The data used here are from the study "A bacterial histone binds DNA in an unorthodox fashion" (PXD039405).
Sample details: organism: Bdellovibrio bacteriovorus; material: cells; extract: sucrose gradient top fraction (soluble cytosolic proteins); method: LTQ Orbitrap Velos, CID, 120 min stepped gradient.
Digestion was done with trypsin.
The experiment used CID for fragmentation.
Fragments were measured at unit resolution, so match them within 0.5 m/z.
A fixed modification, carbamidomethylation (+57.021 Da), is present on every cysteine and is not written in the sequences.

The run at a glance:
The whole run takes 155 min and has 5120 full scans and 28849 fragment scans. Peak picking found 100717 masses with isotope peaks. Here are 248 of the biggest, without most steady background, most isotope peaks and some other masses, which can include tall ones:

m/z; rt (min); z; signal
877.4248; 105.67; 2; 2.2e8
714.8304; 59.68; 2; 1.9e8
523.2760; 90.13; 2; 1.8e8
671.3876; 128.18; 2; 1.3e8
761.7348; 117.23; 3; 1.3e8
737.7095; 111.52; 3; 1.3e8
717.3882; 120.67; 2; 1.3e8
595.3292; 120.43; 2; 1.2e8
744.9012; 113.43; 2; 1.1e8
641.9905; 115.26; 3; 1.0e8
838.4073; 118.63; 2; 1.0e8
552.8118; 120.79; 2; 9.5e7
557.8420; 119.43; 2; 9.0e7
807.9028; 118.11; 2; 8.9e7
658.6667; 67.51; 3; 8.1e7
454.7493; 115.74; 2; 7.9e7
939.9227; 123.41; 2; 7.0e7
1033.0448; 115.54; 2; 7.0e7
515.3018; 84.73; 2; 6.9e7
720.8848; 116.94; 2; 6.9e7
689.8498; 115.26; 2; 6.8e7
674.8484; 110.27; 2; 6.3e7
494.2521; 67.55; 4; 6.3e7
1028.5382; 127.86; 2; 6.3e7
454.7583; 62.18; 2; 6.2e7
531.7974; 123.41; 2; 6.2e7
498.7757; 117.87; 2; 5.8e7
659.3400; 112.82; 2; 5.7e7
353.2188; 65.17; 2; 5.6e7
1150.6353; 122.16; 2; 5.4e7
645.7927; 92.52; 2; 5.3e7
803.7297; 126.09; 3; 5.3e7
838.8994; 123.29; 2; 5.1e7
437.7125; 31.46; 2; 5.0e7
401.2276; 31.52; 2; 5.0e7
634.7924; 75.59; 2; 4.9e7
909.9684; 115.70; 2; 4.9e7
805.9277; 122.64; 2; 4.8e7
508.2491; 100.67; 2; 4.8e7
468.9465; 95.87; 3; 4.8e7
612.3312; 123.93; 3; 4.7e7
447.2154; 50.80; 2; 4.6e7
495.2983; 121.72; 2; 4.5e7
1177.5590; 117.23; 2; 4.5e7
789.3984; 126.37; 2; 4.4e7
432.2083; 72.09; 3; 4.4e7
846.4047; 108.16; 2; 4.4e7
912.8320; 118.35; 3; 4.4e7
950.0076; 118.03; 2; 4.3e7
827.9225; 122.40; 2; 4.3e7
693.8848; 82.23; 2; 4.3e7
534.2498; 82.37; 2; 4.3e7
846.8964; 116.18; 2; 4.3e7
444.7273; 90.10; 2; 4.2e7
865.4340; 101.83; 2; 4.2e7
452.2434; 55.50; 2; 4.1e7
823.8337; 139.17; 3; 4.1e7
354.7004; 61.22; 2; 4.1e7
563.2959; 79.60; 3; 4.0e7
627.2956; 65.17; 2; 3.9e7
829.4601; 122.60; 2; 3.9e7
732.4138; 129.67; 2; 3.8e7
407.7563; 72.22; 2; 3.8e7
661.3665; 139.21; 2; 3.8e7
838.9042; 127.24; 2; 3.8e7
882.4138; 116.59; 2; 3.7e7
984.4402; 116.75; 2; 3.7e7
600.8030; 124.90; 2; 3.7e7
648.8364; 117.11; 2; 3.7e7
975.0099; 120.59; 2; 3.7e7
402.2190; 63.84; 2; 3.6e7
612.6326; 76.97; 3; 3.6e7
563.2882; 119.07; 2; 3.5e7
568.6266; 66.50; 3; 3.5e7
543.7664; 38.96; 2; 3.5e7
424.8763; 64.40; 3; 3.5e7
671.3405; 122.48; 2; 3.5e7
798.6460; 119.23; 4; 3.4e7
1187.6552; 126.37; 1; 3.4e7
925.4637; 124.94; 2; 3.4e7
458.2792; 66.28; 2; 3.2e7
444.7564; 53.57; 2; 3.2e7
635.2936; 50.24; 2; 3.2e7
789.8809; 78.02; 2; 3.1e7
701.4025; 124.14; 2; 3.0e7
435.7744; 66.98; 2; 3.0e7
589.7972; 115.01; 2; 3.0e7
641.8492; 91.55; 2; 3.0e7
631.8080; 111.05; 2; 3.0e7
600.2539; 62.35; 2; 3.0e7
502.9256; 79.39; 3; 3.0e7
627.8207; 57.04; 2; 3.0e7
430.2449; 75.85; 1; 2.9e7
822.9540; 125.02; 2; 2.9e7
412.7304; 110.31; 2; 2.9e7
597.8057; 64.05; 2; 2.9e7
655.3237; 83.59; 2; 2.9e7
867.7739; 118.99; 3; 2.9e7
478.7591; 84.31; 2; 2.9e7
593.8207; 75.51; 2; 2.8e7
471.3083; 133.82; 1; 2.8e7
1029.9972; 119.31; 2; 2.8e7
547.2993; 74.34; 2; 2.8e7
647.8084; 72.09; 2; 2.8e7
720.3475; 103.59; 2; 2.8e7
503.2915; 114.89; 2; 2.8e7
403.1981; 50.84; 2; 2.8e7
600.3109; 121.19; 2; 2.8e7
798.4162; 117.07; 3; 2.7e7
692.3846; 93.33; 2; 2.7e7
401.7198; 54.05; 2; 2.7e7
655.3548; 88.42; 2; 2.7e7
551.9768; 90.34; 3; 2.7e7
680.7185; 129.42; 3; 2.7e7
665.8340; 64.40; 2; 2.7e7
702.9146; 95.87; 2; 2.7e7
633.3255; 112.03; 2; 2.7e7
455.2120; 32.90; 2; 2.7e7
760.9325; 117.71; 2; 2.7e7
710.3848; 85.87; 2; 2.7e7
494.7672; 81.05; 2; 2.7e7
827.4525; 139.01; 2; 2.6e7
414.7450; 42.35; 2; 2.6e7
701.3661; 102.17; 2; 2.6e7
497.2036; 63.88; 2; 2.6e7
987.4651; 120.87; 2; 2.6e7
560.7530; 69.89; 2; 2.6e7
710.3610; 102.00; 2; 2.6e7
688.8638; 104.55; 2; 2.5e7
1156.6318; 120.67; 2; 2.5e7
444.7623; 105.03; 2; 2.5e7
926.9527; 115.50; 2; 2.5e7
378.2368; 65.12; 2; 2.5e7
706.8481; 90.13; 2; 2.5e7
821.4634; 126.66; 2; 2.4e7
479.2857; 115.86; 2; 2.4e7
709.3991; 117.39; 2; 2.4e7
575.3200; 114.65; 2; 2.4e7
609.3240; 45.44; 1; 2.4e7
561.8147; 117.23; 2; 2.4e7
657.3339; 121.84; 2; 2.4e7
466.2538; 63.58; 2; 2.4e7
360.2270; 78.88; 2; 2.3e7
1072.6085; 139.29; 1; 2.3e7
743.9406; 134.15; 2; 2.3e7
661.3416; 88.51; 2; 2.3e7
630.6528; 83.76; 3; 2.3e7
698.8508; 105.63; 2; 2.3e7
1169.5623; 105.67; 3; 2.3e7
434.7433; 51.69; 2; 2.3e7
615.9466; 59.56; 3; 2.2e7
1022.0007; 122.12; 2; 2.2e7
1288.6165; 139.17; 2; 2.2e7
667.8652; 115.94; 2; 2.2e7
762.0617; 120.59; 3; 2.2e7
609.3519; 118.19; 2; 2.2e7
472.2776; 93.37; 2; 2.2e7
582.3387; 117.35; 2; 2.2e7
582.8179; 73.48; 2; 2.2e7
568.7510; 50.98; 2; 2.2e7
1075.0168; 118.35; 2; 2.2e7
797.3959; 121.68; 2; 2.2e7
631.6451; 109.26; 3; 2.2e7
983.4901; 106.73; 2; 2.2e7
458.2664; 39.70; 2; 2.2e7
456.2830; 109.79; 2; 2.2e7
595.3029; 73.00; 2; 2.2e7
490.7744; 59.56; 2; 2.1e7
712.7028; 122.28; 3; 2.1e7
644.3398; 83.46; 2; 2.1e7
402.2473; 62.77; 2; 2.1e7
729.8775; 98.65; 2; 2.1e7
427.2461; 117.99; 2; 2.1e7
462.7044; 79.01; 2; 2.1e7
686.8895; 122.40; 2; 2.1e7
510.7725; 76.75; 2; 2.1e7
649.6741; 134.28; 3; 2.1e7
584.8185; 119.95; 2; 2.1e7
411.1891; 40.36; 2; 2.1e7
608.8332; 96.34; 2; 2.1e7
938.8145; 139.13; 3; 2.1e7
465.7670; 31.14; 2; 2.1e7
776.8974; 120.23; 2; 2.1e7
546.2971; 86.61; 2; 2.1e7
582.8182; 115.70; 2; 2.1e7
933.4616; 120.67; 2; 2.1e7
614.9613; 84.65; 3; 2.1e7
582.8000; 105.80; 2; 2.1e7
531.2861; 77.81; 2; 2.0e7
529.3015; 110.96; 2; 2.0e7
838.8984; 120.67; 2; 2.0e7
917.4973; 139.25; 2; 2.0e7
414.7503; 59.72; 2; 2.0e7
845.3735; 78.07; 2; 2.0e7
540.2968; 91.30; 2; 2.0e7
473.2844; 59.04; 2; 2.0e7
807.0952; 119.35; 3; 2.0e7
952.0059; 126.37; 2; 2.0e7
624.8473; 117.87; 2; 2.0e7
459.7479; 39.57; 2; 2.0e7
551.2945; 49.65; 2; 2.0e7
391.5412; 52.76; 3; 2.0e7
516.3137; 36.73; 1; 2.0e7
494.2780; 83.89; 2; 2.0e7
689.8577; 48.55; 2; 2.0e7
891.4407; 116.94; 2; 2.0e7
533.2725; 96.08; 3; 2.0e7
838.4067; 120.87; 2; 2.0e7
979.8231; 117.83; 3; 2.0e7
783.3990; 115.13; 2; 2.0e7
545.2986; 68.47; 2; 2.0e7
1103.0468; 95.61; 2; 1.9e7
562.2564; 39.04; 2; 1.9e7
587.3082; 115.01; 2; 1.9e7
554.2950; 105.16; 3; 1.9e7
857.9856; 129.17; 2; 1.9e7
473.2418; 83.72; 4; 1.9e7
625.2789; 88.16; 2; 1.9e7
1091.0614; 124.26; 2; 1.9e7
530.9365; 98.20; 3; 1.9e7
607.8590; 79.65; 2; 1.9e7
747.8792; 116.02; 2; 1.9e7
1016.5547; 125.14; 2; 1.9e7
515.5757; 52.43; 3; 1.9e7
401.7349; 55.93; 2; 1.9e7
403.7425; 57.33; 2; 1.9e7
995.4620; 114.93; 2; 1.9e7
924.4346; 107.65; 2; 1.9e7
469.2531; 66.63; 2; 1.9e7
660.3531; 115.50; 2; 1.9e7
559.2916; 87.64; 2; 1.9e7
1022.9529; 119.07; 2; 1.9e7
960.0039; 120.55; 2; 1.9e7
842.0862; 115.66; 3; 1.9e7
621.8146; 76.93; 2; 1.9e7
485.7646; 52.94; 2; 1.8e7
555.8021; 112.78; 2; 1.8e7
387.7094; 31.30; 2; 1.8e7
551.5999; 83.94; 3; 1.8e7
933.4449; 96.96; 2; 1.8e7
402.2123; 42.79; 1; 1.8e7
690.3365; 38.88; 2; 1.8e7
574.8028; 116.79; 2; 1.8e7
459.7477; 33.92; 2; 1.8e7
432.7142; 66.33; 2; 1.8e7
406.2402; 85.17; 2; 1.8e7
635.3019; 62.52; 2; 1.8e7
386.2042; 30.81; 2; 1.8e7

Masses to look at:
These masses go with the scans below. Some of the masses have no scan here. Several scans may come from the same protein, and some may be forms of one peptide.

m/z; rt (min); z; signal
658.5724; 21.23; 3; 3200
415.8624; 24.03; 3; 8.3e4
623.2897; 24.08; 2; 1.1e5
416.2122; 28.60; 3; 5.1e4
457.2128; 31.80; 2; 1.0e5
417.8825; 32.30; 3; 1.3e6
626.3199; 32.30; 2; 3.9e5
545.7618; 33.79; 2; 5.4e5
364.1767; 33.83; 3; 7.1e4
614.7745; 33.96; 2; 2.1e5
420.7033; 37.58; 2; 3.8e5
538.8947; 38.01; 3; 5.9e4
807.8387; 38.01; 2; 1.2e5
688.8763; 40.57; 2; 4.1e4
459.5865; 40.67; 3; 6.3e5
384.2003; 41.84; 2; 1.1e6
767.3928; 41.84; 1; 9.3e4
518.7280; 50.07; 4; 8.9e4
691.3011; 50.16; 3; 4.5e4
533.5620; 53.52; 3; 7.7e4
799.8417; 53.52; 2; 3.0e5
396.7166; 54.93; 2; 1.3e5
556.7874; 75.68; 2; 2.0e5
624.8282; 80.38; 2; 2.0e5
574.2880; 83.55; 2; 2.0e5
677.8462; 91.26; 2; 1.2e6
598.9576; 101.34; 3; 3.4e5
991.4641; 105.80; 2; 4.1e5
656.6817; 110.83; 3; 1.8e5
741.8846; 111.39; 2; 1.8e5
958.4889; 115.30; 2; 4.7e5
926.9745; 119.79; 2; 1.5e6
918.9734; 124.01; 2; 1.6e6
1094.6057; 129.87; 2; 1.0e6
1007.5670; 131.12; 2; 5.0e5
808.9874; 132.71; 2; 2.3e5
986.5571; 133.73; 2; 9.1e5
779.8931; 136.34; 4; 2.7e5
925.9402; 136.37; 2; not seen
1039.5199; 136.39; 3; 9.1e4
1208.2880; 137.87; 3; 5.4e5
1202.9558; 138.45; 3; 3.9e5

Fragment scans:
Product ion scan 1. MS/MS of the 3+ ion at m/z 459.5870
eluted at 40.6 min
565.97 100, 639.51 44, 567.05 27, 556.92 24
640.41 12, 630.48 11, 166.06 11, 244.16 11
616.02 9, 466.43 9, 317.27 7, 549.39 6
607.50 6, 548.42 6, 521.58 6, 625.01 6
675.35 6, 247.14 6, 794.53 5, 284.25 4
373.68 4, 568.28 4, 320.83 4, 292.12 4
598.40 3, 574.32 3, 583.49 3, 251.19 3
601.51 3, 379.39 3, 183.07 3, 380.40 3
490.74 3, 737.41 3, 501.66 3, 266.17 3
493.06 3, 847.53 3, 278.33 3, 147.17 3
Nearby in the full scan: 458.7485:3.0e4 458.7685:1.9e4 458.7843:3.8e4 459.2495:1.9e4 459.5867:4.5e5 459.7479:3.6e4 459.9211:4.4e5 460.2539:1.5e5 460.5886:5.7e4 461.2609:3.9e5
Sequence: VM(ox)AQHGGLGIIHK
Assignment confidence: 99%
Assigned peaks: y1 (147.17) | b2 (247.14) | y2-H2O (266.17) | y2 (284.25) | b6++ (320.83) | y9++ (466.43) | b10++ (490.74) | y5-H2O (549.39) | y11-H2O++ (556.92) | y11++ (565.97) | b12++ (616.02) | y12-H2O++ (630.48) | y12++ (639.51) | y7 (737.41) | y8 (794.53)

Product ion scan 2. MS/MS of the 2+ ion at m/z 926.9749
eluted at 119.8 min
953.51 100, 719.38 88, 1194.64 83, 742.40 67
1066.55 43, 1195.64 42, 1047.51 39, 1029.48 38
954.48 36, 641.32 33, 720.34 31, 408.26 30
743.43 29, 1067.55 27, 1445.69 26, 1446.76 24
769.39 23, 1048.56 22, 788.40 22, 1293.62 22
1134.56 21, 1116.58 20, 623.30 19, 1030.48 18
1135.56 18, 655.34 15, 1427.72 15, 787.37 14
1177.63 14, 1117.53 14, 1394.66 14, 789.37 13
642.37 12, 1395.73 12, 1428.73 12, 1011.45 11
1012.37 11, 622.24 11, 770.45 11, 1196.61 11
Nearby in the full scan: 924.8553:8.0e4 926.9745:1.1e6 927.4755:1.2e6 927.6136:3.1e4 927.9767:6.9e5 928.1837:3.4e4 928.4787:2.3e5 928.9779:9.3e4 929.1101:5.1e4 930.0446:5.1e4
Sequence: SEELTVQLFSPTINM(ox)K
Assignment confidence: 99%
Assigned peaks: y3 (408.26) | y5 (622.24) | b6-H2O (641.32) | b6-H2O M+1 (642.37) | y6 (719.38) | y6 M+1 (720.34) | b7-H2O (769.39) | b7-H2O M+1 (770.45) | b7 (787.37) | y7-H2O (788.40) | y8 (953.51) | y8 M+1 (954.48) | b9-H2O (1029.48) | b9 (1047.51) | y9 (1066.55) | y9 M+1 (1067.55) | b10-H2O (1116.58) | b10 (1134.56) | b10 M+1 (1135.56) | y10-NH3 (1177.63) | y10 (1194.64) | y10 M+1 (1195.64) | y11 (1293.62) | y12 (1394.66) | y12 M+1 (1395.73) | b13-H2O (1427.72) | b13 (1445.69) | b13 M+1 (1446.76)

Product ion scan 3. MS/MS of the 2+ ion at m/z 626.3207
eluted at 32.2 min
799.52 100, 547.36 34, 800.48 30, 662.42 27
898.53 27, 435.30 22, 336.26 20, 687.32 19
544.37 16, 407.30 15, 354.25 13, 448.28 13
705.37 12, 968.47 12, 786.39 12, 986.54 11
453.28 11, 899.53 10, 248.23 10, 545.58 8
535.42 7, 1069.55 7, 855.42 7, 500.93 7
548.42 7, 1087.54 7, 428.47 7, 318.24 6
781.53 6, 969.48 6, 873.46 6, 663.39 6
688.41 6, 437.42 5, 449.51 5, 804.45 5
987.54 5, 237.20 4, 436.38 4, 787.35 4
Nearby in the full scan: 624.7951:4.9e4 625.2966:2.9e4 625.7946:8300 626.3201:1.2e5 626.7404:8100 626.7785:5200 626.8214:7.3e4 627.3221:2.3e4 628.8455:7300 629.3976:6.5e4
Sequence: ESHVHDVSITK
Assignment confidence: 99%
Assigned peaks: y2 (248.23) | b3-H2O (336.26) | b3 (354.25) | b4-H2O (435.30) | b4-H2O M+1 (436.38) | y4 (448.28) | b4 (453.28) | y5 (547.36) | y5 M+1 (548.42) | y6 (662.42) | y6 M+1 (663.39) | b6-H2O (687.32) | b6-H2O M+1 (688.41) | b6 (705.37) | y7-H2O (781.53) | b7-H2O (786.39) | b7-H2O M+1 (787.35) | y7 (799.52) | y7 M+1 (800.48) | b7 (804.45) | b8-H2O (873.46) | y8 (898.53) | y8 M+1 (899.53) | b9-H2O (986.54) | b10-H2O (1087.54)

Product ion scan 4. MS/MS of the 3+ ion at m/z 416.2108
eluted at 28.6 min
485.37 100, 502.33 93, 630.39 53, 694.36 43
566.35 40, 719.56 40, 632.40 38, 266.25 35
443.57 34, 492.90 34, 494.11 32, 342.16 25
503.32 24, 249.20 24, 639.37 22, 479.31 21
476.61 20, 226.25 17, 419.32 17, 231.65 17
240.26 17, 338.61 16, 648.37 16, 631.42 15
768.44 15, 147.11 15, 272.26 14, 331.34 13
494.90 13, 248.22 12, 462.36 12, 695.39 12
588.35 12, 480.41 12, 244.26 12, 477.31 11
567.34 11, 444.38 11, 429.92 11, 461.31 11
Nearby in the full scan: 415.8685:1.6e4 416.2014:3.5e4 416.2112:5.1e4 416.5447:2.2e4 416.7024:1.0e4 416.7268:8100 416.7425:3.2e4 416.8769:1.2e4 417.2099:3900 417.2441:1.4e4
Sequence: RANHEDYTIK
Assignment confidence: 99%
Assigned peaks: y1 (147.11) | b4++ (240.26) | b3 (342.16) | b7++ (443.57) | b4-H2O (461.31) | b4 (479.31) | b8-H2O++ (485.37) | y5 (639.37) | y6 (768.44)

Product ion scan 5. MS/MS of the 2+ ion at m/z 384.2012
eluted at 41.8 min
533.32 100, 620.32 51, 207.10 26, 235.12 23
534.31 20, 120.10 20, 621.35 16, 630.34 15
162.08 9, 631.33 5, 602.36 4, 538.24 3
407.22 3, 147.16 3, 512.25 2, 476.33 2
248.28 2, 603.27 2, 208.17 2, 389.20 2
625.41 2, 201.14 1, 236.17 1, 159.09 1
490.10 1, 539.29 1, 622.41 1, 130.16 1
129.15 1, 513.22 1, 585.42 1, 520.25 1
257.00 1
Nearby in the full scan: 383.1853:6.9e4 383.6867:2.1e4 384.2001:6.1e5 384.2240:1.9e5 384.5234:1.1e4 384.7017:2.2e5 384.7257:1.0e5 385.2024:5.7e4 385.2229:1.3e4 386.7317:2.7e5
Sequence: FSGDITK
Assignment confidence: 99%
Assigned peaks: y1 (147.16) | a2 (207.10) | b2 (235.12) | y2 (248.28) | b4 (407.22) | y4 (476.33) | b5 (520.25) | y5 (533.32) | y5 M+1 (534.31) | y6-H2O (602.36) | y6 (620.32) | b6 (621.35) | b6 M+1 (622.41)

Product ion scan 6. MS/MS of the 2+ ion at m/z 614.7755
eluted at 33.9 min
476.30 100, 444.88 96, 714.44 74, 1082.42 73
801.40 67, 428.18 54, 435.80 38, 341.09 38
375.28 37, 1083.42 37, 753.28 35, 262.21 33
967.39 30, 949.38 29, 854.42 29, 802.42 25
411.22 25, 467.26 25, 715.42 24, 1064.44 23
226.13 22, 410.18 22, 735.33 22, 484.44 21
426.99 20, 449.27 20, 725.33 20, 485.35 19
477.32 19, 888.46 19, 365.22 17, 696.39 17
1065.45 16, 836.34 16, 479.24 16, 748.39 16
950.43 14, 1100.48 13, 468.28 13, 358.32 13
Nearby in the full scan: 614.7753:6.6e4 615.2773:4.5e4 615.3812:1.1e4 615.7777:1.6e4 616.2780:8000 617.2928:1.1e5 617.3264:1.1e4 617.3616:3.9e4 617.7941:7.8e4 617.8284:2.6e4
Sequence: (pyro)-QNDSSTHTLDK
Assignment confidence: 99%
Assigned peaks: b2 (226.13) | y2 (262.21) | b3 (341.09) | y3 (375.28) | b4-H2O (410.18) | b4-NH3 (411.22) | b4 (428.18) | y8++ (444.88) | y4 (476.30) | y4 M+1 (477.32) | b9++ (484.44) | y6-H2O (696.39) | y6 (714.44) | y6 M+1 (715.42) | a7 (725.33) | b7-H2O (735.33) | b7 (753.28) | y7 (801.40) | y7 M+1 (802.42) | b8-H2O (836.34) | b8 (854.42) | y8 (888.46) | b9-H2O (949.38) | b9 (967.39) | b10-H2O (1064.44) | b10 (1082.42) | b10 M+1 (1083.42) | y10-NH3 (1100.48)

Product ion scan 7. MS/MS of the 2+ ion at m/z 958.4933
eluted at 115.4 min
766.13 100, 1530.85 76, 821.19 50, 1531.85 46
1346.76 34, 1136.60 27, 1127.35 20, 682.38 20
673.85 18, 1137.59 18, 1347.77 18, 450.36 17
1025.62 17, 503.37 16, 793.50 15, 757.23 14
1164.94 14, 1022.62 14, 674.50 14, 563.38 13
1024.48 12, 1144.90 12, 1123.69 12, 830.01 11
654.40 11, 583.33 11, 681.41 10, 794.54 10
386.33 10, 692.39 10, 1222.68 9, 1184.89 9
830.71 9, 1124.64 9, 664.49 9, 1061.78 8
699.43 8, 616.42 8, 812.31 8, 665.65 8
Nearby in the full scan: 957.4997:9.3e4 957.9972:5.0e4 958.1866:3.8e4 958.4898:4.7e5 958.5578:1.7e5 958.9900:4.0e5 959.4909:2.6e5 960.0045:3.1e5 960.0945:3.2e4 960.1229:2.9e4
Sequence: WAQPSPINQTTEIFQR
Assignment confidence: 99%
Assigned peaks: b3 (386.33) | y3 (450.36) | y4 (563.38) | y10-H2O++ (616.42) | y11++ (673.85) | y5 (692.39) | y13++ (766.13) | y6 (793.50) | y14-H2O++ (821.19) | y14++ (830.01) | y8 or b9 (1022.62) | b10 (1123.69) | b10 M+1 (1124.64) | y9 (1136.60) | y9 M+1 (1137.59) | y11 (1346.76) | y11 M+1 (1347.77) | y13 (1530.85) | y13 M+1 (1531.85)

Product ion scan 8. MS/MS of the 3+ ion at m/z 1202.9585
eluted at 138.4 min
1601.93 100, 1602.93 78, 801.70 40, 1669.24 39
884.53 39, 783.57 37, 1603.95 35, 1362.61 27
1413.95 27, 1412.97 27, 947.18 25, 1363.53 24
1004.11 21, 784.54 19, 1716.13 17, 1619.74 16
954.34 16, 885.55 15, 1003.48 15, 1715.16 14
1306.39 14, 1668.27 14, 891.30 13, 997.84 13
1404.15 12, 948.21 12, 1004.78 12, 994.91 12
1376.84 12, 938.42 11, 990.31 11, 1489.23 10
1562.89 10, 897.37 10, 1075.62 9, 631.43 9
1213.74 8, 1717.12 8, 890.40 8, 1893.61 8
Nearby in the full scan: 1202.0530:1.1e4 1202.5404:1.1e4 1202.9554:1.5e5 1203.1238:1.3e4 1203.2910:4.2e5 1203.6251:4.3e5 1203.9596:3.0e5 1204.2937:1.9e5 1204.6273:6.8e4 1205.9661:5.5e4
Sequence: MDREVPYALTFDDILLLPQYSEITPTDVVPR
Assignment confidence: 90%
Assigned peaks: b5 (631.43) | y7 (783.57) | y7 M+1 (784.54) | y14++ (801.70) | y8 (884.53) | y8 M+1 (885.55) | b15++ (890.40) | b16-H2O++ or b16-NH3++ (938.42) | b16++ (947.18) | b17-H2O++ (994.91) | y9 (997.84) | b17++ (1003.48) | b9 (1075.62) | y11 (1213.74) | b23++ (1362.61) | y12 (1376.84) | b24++ (1412.97) | y26++ (1489.23) | y14 (1601.93) | b29++ (1668.27) | y15 (1715.16) | y15 M+1 (1716.13)

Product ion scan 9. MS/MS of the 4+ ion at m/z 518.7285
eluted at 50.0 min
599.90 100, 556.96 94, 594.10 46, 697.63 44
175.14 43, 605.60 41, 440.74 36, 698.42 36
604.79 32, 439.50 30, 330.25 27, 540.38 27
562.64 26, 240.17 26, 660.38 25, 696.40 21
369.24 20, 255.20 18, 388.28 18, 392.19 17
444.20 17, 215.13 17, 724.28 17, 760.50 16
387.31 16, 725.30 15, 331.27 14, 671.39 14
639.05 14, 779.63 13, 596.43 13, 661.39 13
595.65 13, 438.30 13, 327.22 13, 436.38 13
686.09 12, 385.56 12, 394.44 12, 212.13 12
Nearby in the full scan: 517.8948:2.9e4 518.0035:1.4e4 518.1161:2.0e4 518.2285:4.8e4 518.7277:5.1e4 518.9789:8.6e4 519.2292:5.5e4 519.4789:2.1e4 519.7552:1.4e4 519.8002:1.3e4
Sequence: EQEQYGEEAHTVMNHNR
Assignment confidence: 99%
Assigned peaks: y1 (175.14) | b2-H2O (240.17) | b3-H2O (369.24) | b3 (387.31) | y7++ (436.38) | y4 or y9++ (540.38) | y10++ (604.79) | b5-H2O or y11-H2O++ (660.38) | y5 (671.39) | y12++ (697.63) | y13++ (779.63)

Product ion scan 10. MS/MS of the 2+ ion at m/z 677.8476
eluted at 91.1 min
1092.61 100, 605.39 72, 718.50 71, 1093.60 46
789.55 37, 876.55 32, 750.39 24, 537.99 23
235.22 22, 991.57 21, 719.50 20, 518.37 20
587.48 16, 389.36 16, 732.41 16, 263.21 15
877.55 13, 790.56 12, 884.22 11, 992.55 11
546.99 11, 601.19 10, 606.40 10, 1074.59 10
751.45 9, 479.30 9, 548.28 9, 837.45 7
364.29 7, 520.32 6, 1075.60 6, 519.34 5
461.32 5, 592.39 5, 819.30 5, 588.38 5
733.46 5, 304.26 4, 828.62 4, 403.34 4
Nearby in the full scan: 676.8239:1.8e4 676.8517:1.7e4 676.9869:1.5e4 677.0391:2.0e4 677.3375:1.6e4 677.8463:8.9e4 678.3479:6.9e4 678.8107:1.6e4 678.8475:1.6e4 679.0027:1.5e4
Sequence: YVTDSAISETLR
Assignment confidence: 99%
Assigned peaks: a2 (235.22) | b2 (263.21) | b3 (364.29) | y3 (389.36) | b4-H2O (461.32) | b4 (479.30) | y4 (518.37) | y4 M+1 (519.34) | y10-H2O++ (537.99) | y10++ (546.99) | b5-H2O (548.28) | y11-H2O++ or y5-H2O (587.48) | y5 (605.39) | y5 M+1 (606.40) | y6 (718.50) | y6 M+1 (719.50) | b7-H2O (732.41) | b7-H2O M+1 (733.46) | b7 (750.39) | b7 M+1 (751.45) | y7 (789.55) | y7 M+1 (790.56) | b8-H2O (819.30) | b8 (837.45) | y8 (876.55) | y8 M+1 (877.55) | y9 (991.57) | y9 M+1 (992.55) | y10-H2O (1074.59) | y10 (1092.61) | y10 M+1 (1093.60)

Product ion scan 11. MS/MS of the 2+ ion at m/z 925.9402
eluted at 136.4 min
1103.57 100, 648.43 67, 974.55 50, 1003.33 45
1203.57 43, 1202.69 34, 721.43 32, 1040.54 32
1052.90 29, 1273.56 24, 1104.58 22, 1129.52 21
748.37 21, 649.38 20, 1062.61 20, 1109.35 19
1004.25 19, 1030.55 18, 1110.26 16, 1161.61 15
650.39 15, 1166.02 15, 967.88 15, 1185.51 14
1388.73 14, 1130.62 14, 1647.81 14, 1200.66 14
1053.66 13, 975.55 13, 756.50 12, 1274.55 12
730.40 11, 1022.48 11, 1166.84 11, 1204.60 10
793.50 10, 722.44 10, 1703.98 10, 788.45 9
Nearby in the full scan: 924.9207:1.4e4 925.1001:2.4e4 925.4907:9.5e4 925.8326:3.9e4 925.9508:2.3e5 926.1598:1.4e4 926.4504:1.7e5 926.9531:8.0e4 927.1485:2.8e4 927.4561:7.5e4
Sequence: DFSLDAVEYYPSLFGK
Assignment confidence: 90%
Assigned peaks: y6 (648.43) | b7-H2O (730.40) | b7 (748.37) | y7-H2O (793.50) | y8 (974.55) | y8 M+1 (975.55) | b9-H2O (1022.48) | b9 (1040.54) | y9 (1103.57) | y9 M+1 (1104.58) | b10-H2O (1185.51) | y10 (1202.69) | b10 (1203.57) | b10 M+1 (1204.60) | y11 (1273.56) | y11 M+1 (1274.55) | y12 (1388.73) | b14 (1647.81)

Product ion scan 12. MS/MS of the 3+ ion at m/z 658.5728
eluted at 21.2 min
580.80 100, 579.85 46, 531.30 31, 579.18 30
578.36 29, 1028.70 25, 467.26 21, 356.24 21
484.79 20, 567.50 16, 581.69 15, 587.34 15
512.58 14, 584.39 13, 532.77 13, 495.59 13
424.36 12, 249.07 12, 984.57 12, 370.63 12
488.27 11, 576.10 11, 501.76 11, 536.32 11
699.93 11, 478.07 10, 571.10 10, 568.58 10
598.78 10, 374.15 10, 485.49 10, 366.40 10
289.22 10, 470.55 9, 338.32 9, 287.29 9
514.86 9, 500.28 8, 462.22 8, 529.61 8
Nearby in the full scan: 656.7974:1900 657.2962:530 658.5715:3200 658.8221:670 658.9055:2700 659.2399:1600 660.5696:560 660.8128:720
Sequence: not identified

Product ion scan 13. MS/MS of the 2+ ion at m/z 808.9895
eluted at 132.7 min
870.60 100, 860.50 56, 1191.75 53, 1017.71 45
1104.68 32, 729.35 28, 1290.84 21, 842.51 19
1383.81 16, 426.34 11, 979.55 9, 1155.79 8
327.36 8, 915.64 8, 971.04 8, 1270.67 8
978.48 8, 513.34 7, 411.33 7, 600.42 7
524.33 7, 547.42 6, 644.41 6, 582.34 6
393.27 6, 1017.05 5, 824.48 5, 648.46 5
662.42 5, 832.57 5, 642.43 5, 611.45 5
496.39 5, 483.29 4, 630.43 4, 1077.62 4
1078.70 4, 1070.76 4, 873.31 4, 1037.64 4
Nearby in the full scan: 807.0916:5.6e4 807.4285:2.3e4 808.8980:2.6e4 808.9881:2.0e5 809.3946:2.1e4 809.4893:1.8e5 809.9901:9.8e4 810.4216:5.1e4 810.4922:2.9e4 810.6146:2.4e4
Sequence: GAVVVSSFLPLSLISK
Assignment confidence: 99%
Assigned peaks: b4 (327.36) | b5 (426.34) | b6 (513.34) | y5 (547.42) | b7-H2O (582.34) | b7 (600.42) | y6-H2O (642.43) | b8-H2O (729.35) | a9 (832.57) | b9-H2O (842.51) | b9 (860.50) | y8 (870.60) | y9 (1017.71) | b11 (1070.76) | y10 (1104.68) | y11 (1191.75) | b13 (1270.67) | y12 (1290.84) | b14 (1383.81)

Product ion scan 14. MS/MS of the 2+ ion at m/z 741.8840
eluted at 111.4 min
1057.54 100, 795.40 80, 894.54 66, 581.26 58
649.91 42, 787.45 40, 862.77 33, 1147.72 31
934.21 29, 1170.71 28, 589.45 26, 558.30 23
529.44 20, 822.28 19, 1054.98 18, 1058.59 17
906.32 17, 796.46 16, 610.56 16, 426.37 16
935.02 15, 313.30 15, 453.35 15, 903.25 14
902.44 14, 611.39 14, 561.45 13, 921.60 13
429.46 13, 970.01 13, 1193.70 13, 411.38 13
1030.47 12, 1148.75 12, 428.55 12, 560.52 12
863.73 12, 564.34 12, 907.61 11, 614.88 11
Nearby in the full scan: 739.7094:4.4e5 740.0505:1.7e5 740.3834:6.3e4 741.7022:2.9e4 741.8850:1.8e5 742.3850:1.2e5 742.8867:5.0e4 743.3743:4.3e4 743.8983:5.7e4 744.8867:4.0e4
Sequence: ALQIYVVDQYDR
Assignment confidence: 99%
Assigned peaks: b3 (313.30) | b4 (426.37) | y3 (453.35) | y8++ (529.44) | a5 (561.45) | y4-NH3 (564.34) | y4 (581.26) | b5 (589.45) | y10++ (649.91) | b7 (787.45) | y6 (795.40) | y6 M+1 (796.46) | y7 (894.54) | b8 (902.44) | y8 (1057.54) | y8 M+1 (1058.59) | y9 (1170.71) | b10 (1193.70)

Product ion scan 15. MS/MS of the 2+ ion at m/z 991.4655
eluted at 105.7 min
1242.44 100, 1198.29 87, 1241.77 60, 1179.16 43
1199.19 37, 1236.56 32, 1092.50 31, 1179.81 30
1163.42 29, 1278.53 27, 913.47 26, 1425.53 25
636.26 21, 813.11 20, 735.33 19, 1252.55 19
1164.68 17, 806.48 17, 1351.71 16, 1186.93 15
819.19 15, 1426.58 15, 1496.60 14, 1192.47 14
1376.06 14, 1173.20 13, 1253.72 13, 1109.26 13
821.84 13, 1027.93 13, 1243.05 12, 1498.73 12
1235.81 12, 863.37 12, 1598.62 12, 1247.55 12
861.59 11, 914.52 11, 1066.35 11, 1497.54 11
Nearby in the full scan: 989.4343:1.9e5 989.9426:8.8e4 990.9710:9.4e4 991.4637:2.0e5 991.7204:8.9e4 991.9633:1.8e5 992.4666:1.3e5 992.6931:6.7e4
Sequence: IIMQAFDADGNAVM(ox)NEAR
Assignment confidence: 99%
Assigned peaks: y5 (636.26) | y6 (735.33) | y7 (806.48) | y15++ (813.11) | y10 (1092.50) | y11 (1163.42) | b12 (1247.55) | y12 (1278.53) | y13 (1425.53) | y13 M+1 (1426.58) | y14 (1496.60) | y14 M+1 (1497.54)

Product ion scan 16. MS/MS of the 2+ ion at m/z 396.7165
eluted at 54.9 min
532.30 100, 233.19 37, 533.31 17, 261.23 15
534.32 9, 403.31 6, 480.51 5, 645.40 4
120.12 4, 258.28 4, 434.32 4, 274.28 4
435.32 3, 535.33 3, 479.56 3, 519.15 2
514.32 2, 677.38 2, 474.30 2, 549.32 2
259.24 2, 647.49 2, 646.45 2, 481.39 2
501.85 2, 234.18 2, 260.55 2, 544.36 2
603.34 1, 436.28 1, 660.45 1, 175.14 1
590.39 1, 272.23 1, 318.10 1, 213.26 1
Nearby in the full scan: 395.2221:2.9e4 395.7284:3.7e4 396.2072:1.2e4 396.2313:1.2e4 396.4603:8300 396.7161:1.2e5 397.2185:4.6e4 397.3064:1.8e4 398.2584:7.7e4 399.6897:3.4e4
Sequence: unassigned

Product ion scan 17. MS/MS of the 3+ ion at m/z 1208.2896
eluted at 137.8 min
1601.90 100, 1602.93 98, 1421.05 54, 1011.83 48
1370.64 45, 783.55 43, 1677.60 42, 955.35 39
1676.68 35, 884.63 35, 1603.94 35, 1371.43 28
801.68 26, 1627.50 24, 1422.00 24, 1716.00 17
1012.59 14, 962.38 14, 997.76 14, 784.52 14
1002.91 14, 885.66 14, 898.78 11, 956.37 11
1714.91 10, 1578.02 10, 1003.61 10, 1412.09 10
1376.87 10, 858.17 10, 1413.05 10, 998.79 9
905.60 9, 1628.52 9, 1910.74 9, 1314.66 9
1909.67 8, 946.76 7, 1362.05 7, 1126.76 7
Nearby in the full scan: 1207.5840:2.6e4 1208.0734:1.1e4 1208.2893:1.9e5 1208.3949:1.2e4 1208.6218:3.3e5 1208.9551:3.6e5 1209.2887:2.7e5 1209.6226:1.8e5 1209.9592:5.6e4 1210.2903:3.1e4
Relative to scan 8, this peptide measures about 15.99 Da heavier. Recurring here: scan 8's y7, y8, y9, y12, y14, y14++ and y15. Shifted by that mass, divided by the ion's charge: that scan's b15++ to 898.78, b16++ to 955.35, b17++ to 1011.83, b23++ to 1370.64, b24++ to 1421.05.
Sequence: M(ox)DREVPYALTFDDILLLPQYSEITPTDVVPR
Assignment confidence: 90%
Assigned peaks: y7 (783.55) | y7 M+1 (784.52) | y14++ (801.68) | y15++ (858.17) | y8 (884.63) | y8 M+1 (885.66) | b15++ (898.78) | y16-H2O++ (905.60) | b16++ (955.35) | y17-H2O++ (962.38) | y9 (997.76) | y9 M+1 (998.79) | b17++ (1011.83) | y10 (1126.76) | b23++ (1370.64) | y12 (1376.87) | b24-H2O++ (1412.09) | b24++ (1421.05) | y14 (1601.90) | b29++ (1676.68) | y15 (1714.91) | b30-H2O++ (1716.00)

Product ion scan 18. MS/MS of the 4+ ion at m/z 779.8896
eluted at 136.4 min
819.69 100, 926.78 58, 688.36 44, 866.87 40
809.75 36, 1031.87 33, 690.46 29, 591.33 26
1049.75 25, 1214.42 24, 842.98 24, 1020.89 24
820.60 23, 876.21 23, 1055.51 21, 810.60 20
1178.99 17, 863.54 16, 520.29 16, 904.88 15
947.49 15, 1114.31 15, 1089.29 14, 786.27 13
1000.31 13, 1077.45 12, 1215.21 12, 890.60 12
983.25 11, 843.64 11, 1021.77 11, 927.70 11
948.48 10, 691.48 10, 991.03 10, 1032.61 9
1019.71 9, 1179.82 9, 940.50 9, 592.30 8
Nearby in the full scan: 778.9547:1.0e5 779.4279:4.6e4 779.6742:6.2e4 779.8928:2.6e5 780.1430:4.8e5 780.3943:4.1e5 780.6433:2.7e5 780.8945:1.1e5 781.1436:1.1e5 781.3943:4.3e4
Sequence: KYESGMIMDPITLGPDHLVEEAVALMEK
Assignment confidence: 99%
Assigned peaks: y4 (520.29) | y5 (591.33) | y5 M+1 (592.30) | y19+++ (688.36) | y6 (690.46) | y6 M+1 (691.48) | b22+++ (809.75) | y15++ (819.69) | y16++ (876.21) | y8 (890.60) | y17++ (926.78) | b8 (940.50) | y18++ (983.25) | b18++ (1000.31) | y19++ (1031.87) | b19++ (1049.75) | b9 (1055.51) | y20++ (1089.29) | b20++ (1114.31) | b22++ (1214.42)

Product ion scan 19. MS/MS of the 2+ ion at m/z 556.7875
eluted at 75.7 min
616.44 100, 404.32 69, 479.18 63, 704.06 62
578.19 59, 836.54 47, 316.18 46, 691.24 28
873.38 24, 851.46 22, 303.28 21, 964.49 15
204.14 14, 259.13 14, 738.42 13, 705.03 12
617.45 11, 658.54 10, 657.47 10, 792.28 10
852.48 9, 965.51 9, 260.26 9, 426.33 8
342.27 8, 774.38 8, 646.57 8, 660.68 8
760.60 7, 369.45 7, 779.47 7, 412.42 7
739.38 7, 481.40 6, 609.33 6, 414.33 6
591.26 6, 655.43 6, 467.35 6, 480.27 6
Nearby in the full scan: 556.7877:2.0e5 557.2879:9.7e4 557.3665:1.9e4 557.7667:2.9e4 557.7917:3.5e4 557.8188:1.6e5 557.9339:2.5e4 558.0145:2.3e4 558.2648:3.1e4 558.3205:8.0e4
Sequence: EM(ox)GYVLTVGK
Assignment confidence: 99%
Assigned peaks: y2 (204.14) | b2-H2O (259.13) | y3 (303.28) | b3-H2O (316.18) | y4 (404.32) | b4-H2O (479.18) | b4-H2O M+1 (480.27) | b5-H2O (578.19) | y6 (616.44) | y6 M+1 (617.45) | y7 (779.47) | y8 (836.54)

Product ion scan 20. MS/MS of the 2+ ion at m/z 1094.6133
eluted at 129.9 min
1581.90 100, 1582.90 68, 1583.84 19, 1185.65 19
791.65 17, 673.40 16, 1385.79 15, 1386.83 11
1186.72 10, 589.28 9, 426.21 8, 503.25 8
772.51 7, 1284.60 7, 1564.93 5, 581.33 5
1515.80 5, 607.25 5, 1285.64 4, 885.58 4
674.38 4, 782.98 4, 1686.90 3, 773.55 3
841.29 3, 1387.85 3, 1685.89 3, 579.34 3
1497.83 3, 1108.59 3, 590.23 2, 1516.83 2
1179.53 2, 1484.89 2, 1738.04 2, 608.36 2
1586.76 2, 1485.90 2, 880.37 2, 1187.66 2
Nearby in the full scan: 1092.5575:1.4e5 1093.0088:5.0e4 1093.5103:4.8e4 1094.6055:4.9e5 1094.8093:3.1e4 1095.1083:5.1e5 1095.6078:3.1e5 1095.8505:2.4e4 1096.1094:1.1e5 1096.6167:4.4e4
Sequence: YSISGVPVTVNGELVGILTNR
Assignment confidence: 90%
Assigned peaks: y4 (503.25) | a6 (579.34) | b6-H2O (589.28) | b6 (607.25) | b6 M+1 (608.36) | y6 (673.40) | y6 M+1 (674.38) | y7 (772.51) | y7 M+1 (773.55) | y15++ (791.65) | y8 (885.58) | y11 (1185.65) | y11 M+1 (1186.72) | y12 (1284.60) | y13 (1385.79) | y13 M+1 (1386.83) | y14 (1484.89) | y14 M+1 (1485.90) | b15-H2O (1497.83) | b15 (1515.80) | b15 M+1 (1516.83) | y15-NH3 (1564.93) | y15 (1581.90) | y15 M+1 (1582.90) | b17 (1685.89) | b17 M+1 (1686.90) | y17 (1738.04)

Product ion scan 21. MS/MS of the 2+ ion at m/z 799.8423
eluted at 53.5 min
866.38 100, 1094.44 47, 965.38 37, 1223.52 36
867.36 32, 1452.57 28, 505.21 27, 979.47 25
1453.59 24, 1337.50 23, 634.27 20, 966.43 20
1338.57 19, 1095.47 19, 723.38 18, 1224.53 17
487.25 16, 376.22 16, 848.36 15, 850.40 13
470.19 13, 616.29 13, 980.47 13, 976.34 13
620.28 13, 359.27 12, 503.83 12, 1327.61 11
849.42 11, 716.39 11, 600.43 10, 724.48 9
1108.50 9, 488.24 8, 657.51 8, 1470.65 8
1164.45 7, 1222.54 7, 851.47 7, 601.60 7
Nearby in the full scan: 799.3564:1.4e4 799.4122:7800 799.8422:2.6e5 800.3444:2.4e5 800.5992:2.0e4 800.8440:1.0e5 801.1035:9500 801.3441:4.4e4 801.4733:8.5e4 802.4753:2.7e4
Sequence: DRYGQMDVEENDK
Assignment confidence: 99%
Assigned peaks: y3 (376.22) | y4-H2O (487.25) | y4 (505.21) | y5-H2O (616.29) | b5 (620.28) | y5 (634.27) | y6-NH3 (716.39) | y7 (848.36) | b7 (866.38) | b7 M+1 (867.36) | b8 (965.38) | b8 M+1 (966.43) | y8 (979.47) | y8 M+1 (980.47) | b9 (1094.44) | b9 M+1 (1095.47) | y10 (1164.45) | b10 (1223.52) | b10 M+1 (1224.53) | y11 (1327.61) | b11 (1337.50) | b11 M+1 (1338.57) | b12 (1452.57) | b12 M+1 (1453.59)

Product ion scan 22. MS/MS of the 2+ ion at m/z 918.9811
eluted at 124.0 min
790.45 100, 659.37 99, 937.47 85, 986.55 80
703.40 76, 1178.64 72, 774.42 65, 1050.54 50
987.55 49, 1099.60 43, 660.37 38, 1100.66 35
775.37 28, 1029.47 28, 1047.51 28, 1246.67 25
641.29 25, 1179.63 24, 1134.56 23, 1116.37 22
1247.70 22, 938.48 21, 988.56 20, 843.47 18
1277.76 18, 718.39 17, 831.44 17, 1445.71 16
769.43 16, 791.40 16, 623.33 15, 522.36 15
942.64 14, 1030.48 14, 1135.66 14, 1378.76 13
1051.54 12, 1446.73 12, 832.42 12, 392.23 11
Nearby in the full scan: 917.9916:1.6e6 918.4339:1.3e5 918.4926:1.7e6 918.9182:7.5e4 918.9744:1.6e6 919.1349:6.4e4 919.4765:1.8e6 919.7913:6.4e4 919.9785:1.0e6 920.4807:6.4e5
Relative to scan 2, this peptide measures about 15.99 Da lighter. Recurring here: scan 2's b9, b10 and b13. Shifted by that mass: that scan's y3 to 392.23, y6 to 703.40, y8 to 937.47, y9 to 1050.54, y10 to 1178.64.
Sequence: SEELTVQLFSPTINMK
Assignment confidence: 99%
Assigned peaks: y3 (392.23) | b6-H2O (641.29) | b6 (659.37) | b6 M+1 (660.37) | y6 (703.40) | b7-H2O (769.43) | y7 (790.45) | y7 M+1 (791.40) | y8 (937.47) | y8 M+1 (938.48) | b9-H2O (1029.47) | b9 (1047.51) | y9 (1050.54) | y9 M+1 (1051.54) | b10 (1134.56) | b10 M+1 (1135.66) | y10 (1178.64) | y10 M+1 (1179.63) | y11 (1277.76) | y12 (1378.76) | b13 (1445.71) | b13 M+1 (1446.73)

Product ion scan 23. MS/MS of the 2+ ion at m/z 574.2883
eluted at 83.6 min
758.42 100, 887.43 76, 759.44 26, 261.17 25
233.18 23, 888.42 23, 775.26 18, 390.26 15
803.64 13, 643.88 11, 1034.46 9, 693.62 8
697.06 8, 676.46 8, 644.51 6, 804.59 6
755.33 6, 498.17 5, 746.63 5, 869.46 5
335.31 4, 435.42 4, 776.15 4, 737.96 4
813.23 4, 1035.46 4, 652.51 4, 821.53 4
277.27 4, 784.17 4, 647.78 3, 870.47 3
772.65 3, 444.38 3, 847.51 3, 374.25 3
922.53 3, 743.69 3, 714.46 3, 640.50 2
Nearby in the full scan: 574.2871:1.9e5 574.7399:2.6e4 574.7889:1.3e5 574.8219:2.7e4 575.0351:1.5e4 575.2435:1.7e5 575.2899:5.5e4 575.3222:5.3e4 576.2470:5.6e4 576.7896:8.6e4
Sequence: IFEPYYSTK
Assignment confidence: 99%
Assigned peaks: a2 (233.18) | b2 (261.17) | y3 (335.31) | b3 (390.26) | y7++ (444.38) | y4 (498.17) | y6 (758.42) | y6 M+1 (759.44) | y7-H2O (869.46) | y7 (887.43) | y7 M+1 (888.42) | y8 (1034.46) | y8 M+1 (1035.46)

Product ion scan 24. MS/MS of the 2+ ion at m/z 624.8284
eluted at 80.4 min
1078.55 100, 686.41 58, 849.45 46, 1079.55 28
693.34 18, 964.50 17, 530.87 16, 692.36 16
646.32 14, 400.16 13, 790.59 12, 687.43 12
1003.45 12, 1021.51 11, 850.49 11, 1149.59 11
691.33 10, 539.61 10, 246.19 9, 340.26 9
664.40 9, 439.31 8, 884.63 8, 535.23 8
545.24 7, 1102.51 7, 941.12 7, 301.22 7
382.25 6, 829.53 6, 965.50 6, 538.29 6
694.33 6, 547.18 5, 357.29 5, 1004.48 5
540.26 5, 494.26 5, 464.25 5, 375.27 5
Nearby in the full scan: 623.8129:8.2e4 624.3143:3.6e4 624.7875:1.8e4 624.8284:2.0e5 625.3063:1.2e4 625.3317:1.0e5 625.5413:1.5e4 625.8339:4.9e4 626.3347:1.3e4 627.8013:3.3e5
Sequence: VAGGDYTPLEVK
Assignment confidence: 99%
Assigned peaks: y2 (246.19) | y3-H2O (357.29) | y3 (375.27) | b5-H2O (382.25) | b5 (400.16) | y10-H2O++ (530.87) | a6 (535.23) | y10++ (540.26) | b6-H2O (545.24) | b7-H2O (646.32) | b7 (664.40) | y6 (686.41) | y6 M+1 (687.43) | y7 (849.45) | y7 M+1 (850.49) | y8 (964.50) | y8 M+1 (965.50) | b10 (1003.45) | y9 (1021.51) | y10 (1078.55) | y10 M+1 (1079.55) | b11 (1102.51) | y11 (1149.59)

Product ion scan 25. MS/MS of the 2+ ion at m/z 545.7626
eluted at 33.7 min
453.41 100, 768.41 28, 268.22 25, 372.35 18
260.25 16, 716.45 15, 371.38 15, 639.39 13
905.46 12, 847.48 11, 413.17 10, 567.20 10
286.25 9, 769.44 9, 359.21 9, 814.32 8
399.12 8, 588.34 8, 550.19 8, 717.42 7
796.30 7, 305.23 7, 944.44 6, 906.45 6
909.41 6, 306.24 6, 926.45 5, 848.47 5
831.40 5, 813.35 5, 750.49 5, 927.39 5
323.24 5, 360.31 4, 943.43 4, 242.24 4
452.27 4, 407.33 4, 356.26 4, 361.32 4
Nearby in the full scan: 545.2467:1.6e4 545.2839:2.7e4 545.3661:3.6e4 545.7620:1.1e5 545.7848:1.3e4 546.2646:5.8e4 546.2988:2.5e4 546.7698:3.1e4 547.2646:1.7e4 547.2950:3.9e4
Relative to scan 4, the neutral mass is about 156.10 Da lighter. The peaks in common include scan 4's y5 and y6. Shifted by that mass: that scan's b4 to 323.24 (b3 here).
Sequence: ANHEDYTIK
Assignment confidence: 99%
Assigned peaks: y2-H2O (242.24) | y2 (260.25) | b3-H2O (305.23) | b3 (323.24) | y3 (361.32) | b4 (452.27) | y7++ (453.41) | b5-NH3 (550.19) | b5 (567.20) | y5 (639.39) | y6-H2O (750.49) | y6 (768.41) | y6 M+1 (769.44) | b7-H2O (813.35) | b7-NH3 (814.32) | b7 (831.40) | y7 (905.46) | y7 M+1 (906.45) | b8-H2O (926.45) | b8 (944.44)

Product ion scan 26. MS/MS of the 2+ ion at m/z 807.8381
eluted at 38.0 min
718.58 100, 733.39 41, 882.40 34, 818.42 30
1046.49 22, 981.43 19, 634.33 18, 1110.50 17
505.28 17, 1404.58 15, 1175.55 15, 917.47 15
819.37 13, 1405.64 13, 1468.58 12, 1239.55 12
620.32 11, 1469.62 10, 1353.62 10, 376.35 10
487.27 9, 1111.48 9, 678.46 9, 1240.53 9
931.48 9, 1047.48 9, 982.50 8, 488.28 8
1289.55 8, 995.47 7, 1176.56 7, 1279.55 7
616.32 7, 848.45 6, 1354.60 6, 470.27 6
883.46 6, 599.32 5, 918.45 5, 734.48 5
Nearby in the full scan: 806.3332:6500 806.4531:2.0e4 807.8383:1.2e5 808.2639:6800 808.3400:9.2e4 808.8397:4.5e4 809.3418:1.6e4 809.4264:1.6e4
Relative to scan 21, the neutral mass is about 15.99 Da heavier. The peaks in common include scan 21's b5, y3, y4, y5 and y7. Moved by the same mass: scan 21's b7 to 882.40, b8 to 981.43, b9 to 1110.50, b10 to 1239.55, b11 to 1353.62.
Sequence: DRYGQM(ox)DVEENDK
Assignment confidence: 99%
Assigned peaks: y3 (376.35) | y4-H2O (487.27) | y4 (505.28) | y5-H2O (616.32) | b5 (620.32) | y5 (634.33) | y6 (733.39) | y6 M+1 (734.48) | y7 (848.45) | b7 (882.40) | b7 M+1 (883.46) | b8 (981.43) | b8 M+1 (982.50) | y8 (995.47) | b9 (1110.50) | b9 M+1 (1111.48) | b10 (1239.55) | b10 M+1 (1240.53) | b11 (1353.62) | b11 M+1 (1354.60) | b12 (1468.58) | b12 M+1 (1469.62)

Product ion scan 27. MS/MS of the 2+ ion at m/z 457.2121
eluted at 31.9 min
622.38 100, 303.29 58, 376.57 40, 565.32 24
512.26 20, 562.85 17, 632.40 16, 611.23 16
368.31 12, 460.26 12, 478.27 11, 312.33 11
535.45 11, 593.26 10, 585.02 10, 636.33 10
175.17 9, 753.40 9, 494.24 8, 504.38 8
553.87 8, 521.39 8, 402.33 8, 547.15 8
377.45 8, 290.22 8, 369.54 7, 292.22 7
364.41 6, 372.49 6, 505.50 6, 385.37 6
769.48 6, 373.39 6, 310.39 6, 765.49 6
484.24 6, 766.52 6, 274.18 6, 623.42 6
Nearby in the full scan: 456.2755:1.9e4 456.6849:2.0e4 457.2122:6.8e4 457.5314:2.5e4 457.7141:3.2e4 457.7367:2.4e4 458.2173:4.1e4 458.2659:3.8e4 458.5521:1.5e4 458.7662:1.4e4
Sequence: SGM(ox)GYVGAR
Assignment confidence: 99%
Assigned peaks: y1 (175.17) | b3-H2O (274.18) | b3 (292.22) | y3 (303.29) | y4 (402.33) | a5 (484.24) | b5-H2O (494.24) | b5 (512.26) | y5 (565.32) | b6-H2O (593.26) | b6 (611.23) | y6 (622.38) | y6 M+1 (623.42) | y7 (769.48)

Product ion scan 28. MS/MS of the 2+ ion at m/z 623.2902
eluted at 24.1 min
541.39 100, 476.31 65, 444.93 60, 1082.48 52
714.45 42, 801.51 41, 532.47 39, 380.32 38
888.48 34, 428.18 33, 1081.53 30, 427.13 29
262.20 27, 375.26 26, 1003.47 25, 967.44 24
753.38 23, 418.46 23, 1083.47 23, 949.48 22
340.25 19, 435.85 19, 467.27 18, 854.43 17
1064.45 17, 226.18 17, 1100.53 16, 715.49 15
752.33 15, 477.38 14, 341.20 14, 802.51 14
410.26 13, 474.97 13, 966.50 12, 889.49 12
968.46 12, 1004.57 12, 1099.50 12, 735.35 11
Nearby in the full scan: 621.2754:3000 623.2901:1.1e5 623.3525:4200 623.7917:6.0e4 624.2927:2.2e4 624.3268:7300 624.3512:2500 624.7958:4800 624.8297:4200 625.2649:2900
Relative to scan 6, this peptide measures about 17.03 Da heavier. Recurring here: that scan's y2, y3, y4, y6, y7, y8 and y8++. Moved by the same mass: scan 6's b10 to 1099.50.
Sequence: QNDSSTHTLDK
Assignment confidence: 99%
Assigned peaks: b2-NH3 (226.18) | y2 (262.20) | b3-H2O (340.25) | y3 (375.26) | b4-H2O (427.13) | b4-NH3 (428.18) | y8++ (444.93) | y4 (476.31) | y4 M+1 (477.38) | y6 (714.45) | y6 M+1 (715.49) | b7-H2O (752.33) | b7-NH3 (753.38) | y7 (801.51) | y7 M+1 (802.51) | b8-NH3 (854.43) | y8 (888.48) | y8 M+1 (889.49) | b9-H2O (966.50) | b9-NH3 (967.44) | b9-NH3 M+1 (968.46) | y9 (1003.47) | y9 M+1 (1004.57) | b10-H2O (1081.53) | b10-NH3 (1082.48) | b10-NH3 M+1 (1083.47) | b10 (1099.50) | y10-NH3 (1100.53)

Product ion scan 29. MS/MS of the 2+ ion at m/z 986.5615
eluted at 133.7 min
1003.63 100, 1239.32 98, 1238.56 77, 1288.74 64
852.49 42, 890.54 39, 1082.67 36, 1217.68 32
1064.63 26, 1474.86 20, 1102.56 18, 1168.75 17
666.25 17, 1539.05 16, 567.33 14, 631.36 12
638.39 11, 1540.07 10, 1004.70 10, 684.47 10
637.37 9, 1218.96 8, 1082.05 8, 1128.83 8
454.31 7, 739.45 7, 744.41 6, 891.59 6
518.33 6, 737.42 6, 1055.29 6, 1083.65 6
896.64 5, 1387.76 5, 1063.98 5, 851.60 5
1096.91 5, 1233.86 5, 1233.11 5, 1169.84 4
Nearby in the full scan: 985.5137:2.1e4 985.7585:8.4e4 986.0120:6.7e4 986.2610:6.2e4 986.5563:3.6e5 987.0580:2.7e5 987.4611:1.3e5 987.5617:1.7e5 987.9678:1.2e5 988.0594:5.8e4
Sequence: VDAIVSVADVIPYEQLIK
Assignment confidence: 90%
Assigned peaks: b6-H2O (567.33) | b7 (684.47) | b8-H2O (737.42) | b9-H2O (852.49) | y7 (890.54) | y7 M+1 (891.59) | y8 (1003.63) | y8 M+1 (1004.70) | b11-H2O (1064.63) | b11 (1082.67) | b11 M+1 (1083.65) | y9 (1102.56) | y10 (1217.68) | y11 (1288.74) | y12 (1387.76) | y13 (1474.86)

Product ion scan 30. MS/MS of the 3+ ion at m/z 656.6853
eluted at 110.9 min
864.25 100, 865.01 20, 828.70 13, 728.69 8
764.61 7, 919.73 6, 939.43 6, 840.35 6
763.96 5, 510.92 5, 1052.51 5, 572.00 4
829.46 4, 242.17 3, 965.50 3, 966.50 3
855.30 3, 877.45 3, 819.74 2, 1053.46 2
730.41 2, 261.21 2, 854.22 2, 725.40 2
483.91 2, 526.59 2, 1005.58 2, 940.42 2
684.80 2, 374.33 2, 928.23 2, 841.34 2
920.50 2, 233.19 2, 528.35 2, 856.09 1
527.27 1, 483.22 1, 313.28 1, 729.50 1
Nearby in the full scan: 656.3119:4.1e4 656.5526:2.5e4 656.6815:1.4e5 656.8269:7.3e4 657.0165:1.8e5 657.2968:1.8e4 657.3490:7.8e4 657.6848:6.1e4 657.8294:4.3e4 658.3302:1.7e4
Sequence: LQAEASIIHQFGDGNLVR
Assignment confidence: 99%
Assigned peaks: b2 (242.17) | y10++ (572.00) | b14-H2O++ (725.40) | y13++ (728.69) | y7 (730.41) | y14++ (763.96) | y15++ (828.70) | y16++ (864.25) | y8 (877.45) | y9 (1005.58)

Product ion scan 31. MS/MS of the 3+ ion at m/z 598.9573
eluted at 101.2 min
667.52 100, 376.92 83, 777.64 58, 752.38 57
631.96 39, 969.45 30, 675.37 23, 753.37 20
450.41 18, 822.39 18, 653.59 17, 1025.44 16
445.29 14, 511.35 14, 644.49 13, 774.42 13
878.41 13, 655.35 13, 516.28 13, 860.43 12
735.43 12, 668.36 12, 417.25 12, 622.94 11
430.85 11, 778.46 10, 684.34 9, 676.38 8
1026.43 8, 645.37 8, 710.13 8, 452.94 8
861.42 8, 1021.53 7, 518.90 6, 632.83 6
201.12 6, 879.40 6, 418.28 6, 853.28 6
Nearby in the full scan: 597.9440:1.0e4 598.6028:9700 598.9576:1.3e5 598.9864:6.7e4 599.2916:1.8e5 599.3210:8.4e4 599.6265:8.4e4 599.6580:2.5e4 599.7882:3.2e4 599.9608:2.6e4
Sequence: QLGYAEFSFPGATHNR
Assignment confidence: 90%
Assigned peaks: y7++ (376.92) | b4-NH3 or y12+++ (445.29) | y8++ (450.41) | b5-NH3 (516.28) | y14+++ (518.90) | y11-H2O++ (622.94) | y11++ (631.96) | y6 (655.35) | y12++ (667.52) | y7-NH3 (735.43) | y7 (752.38) | y7 M+1 (753.37) | y14++ (777.64) | b8-H2O (878.41) | y9-NH3 (969.45) | b9-H2O (1025.44) | b9-H2O M+1 (1026.43)

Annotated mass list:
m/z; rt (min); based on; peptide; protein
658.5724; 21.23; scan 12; unknown; -
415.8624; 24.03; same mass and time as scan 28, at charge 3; QNDSSTHTLDK; Lipoprotein (Q6MLM6)
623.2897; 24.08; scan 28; QNDSSTHTLDK; Lipoprotein (Q6MLM6)
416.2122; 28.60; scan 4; RANHEDYTIK; Putative hydrolase (Q6MQQ3)
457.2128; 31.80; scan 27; SGM(ox)GYVGAR; guaB
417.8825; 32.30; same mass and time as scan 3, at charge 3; ESHVHDVSITK; guaB
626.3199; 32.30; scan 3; ESHVHDVSITK; guaB
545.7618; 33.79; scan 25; ANHEDYTIK; Putative hydrolase (Q6MQQ3)
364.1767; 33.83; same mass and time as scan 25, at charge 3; ANHEDYTIK; Putative hydrolase (Q6MQQ3)
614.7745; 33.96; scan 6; (pyro)-QNDSSTHTLDK; Lipoprotein (Q6MLM6)
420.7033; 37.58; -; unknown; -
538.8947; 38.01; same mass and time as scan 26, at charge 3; DRYGQM(ox)DVEENDK; guaB
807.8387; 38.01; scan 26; DRYGQM(ox)DVEENDK; guaB
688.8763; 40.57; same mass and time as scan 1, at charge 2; VM(ox)AQHGGLGIIHK; guaB
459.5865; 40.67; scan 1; VM(ox)AQHGGLGIIHK; guaB
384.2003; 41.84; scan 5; FSGDITK; guaB
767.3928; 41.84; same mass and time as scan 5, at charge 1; FSGDITK; guaB
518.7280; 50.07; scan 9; EQEQYGEEAHTVMNHNR; Putative hydrolase (Q6MQQ3)
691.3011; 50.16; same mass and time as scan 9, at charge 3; EQEQYGEEAHTVMNHNR; Putative hydrolase (Q6MQQ3)
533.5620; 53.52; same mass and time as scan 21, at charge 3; DRYGQMDVEENDK; guaB
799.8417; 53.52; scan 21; DRYGQMDVEENDK; guaB
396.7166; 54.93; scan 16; unknown; -
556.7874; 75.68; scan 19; EM(ox)GYVLTVGK; tolR
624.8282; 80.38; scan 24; VAGGDYTPLEVK; ntrY
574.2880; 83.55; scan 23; IFEPYYSTK; ntrY
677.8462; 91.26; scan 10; YVTDSAISETLR; Putative hydrolase (Q6MQQ3)
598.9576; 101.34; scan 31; QLGYAEFSFPGATHNR; Putative hydrolase (Q6MQQ3)
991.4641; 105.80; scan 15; IIMQAFDADGNAVM(ox)NEAR; Lipoprotein (Q6MLM6)
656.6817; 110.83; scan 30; LQAEASIIHQFGDGNLVR; ntrY
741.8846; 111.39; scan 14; ALQIYVVDQYDR; Putative hydrolase (Q6MQQ3)
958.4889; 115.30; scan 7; WAQPSPINQTTEIFQR; Putative hydrolase (Q6MQQ3)
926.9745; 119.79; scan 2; SEELTVQLFSPTINM(ox)K; Lipoprotein (Q6MLM6)
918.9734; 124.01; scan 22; SEELTVQLFSPTINMK; Lipoprotein (Q6MLM6)
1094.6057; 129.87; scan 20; YSISGVPVTVNGELVGILTNR; guaB
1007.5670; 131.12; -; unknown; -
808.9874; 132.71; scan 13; GAVVVSSFLPLSLISK; ntrY
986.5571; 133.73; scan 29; VDAIVSVADVIPYEQLIK; tolR
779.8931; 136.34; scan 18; KYESGMIMDPITLGPDHLVEEAVALMEK; guaB
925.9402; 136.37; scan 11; DFSLDAVEYYPSLFGK; ntrY
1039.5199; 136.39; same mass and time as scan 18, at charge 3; KYESGMIMDPITLGPDHLVEEAVALMEK; guaB
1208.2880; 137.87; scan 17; M(ox)DREVPYALTFDDILLLPQYSEITPTDVVPR; guaB
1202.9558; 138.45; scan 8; MDREVPYALTFDDILLLPQYSEITPTDVVPR; guaB

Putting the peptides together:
- Scans 1, 3, 5, 8, 17, 18, 20, 21, 26 and 27: 8 peptides of Inosine-5'-monophosphate dehydrogenase (guaB, Q6MLD1). These scans cover residues 1-31, 60-72, 88-136, 341-347, 398-410, 439-447 and 468-478 of its 487 residues.
- Scans 2, 6, 15, 22 and 28: 3 peptides of Lipoprotein (Bd1981, Q6MLM6). These scans cover residues 33-43, 47-62 and 134-151 of its 160 residues.
- Scans 4, 7, 9, 10, 14, 25 and 31: 7 peptides of Putative hydrolase (Bd0407, Q6MQQ3). These scans cover residues 34-49, 121-159 and 382-409 of its 438 residues.
- Scans 11, 13, 23, 24 and 30: 5 peptides of histidine kinase (ntrY, Q6MIW0). These scans cover residues 192-207, 235-252, 264-279, 344-355 and 678-686 of its 737 residues.
- Scans 19 and 29: 2 peptides of TolR protein (tolR, Q6MPL3). These scans cover residues 79-88 and 120-137 of its 158 residues.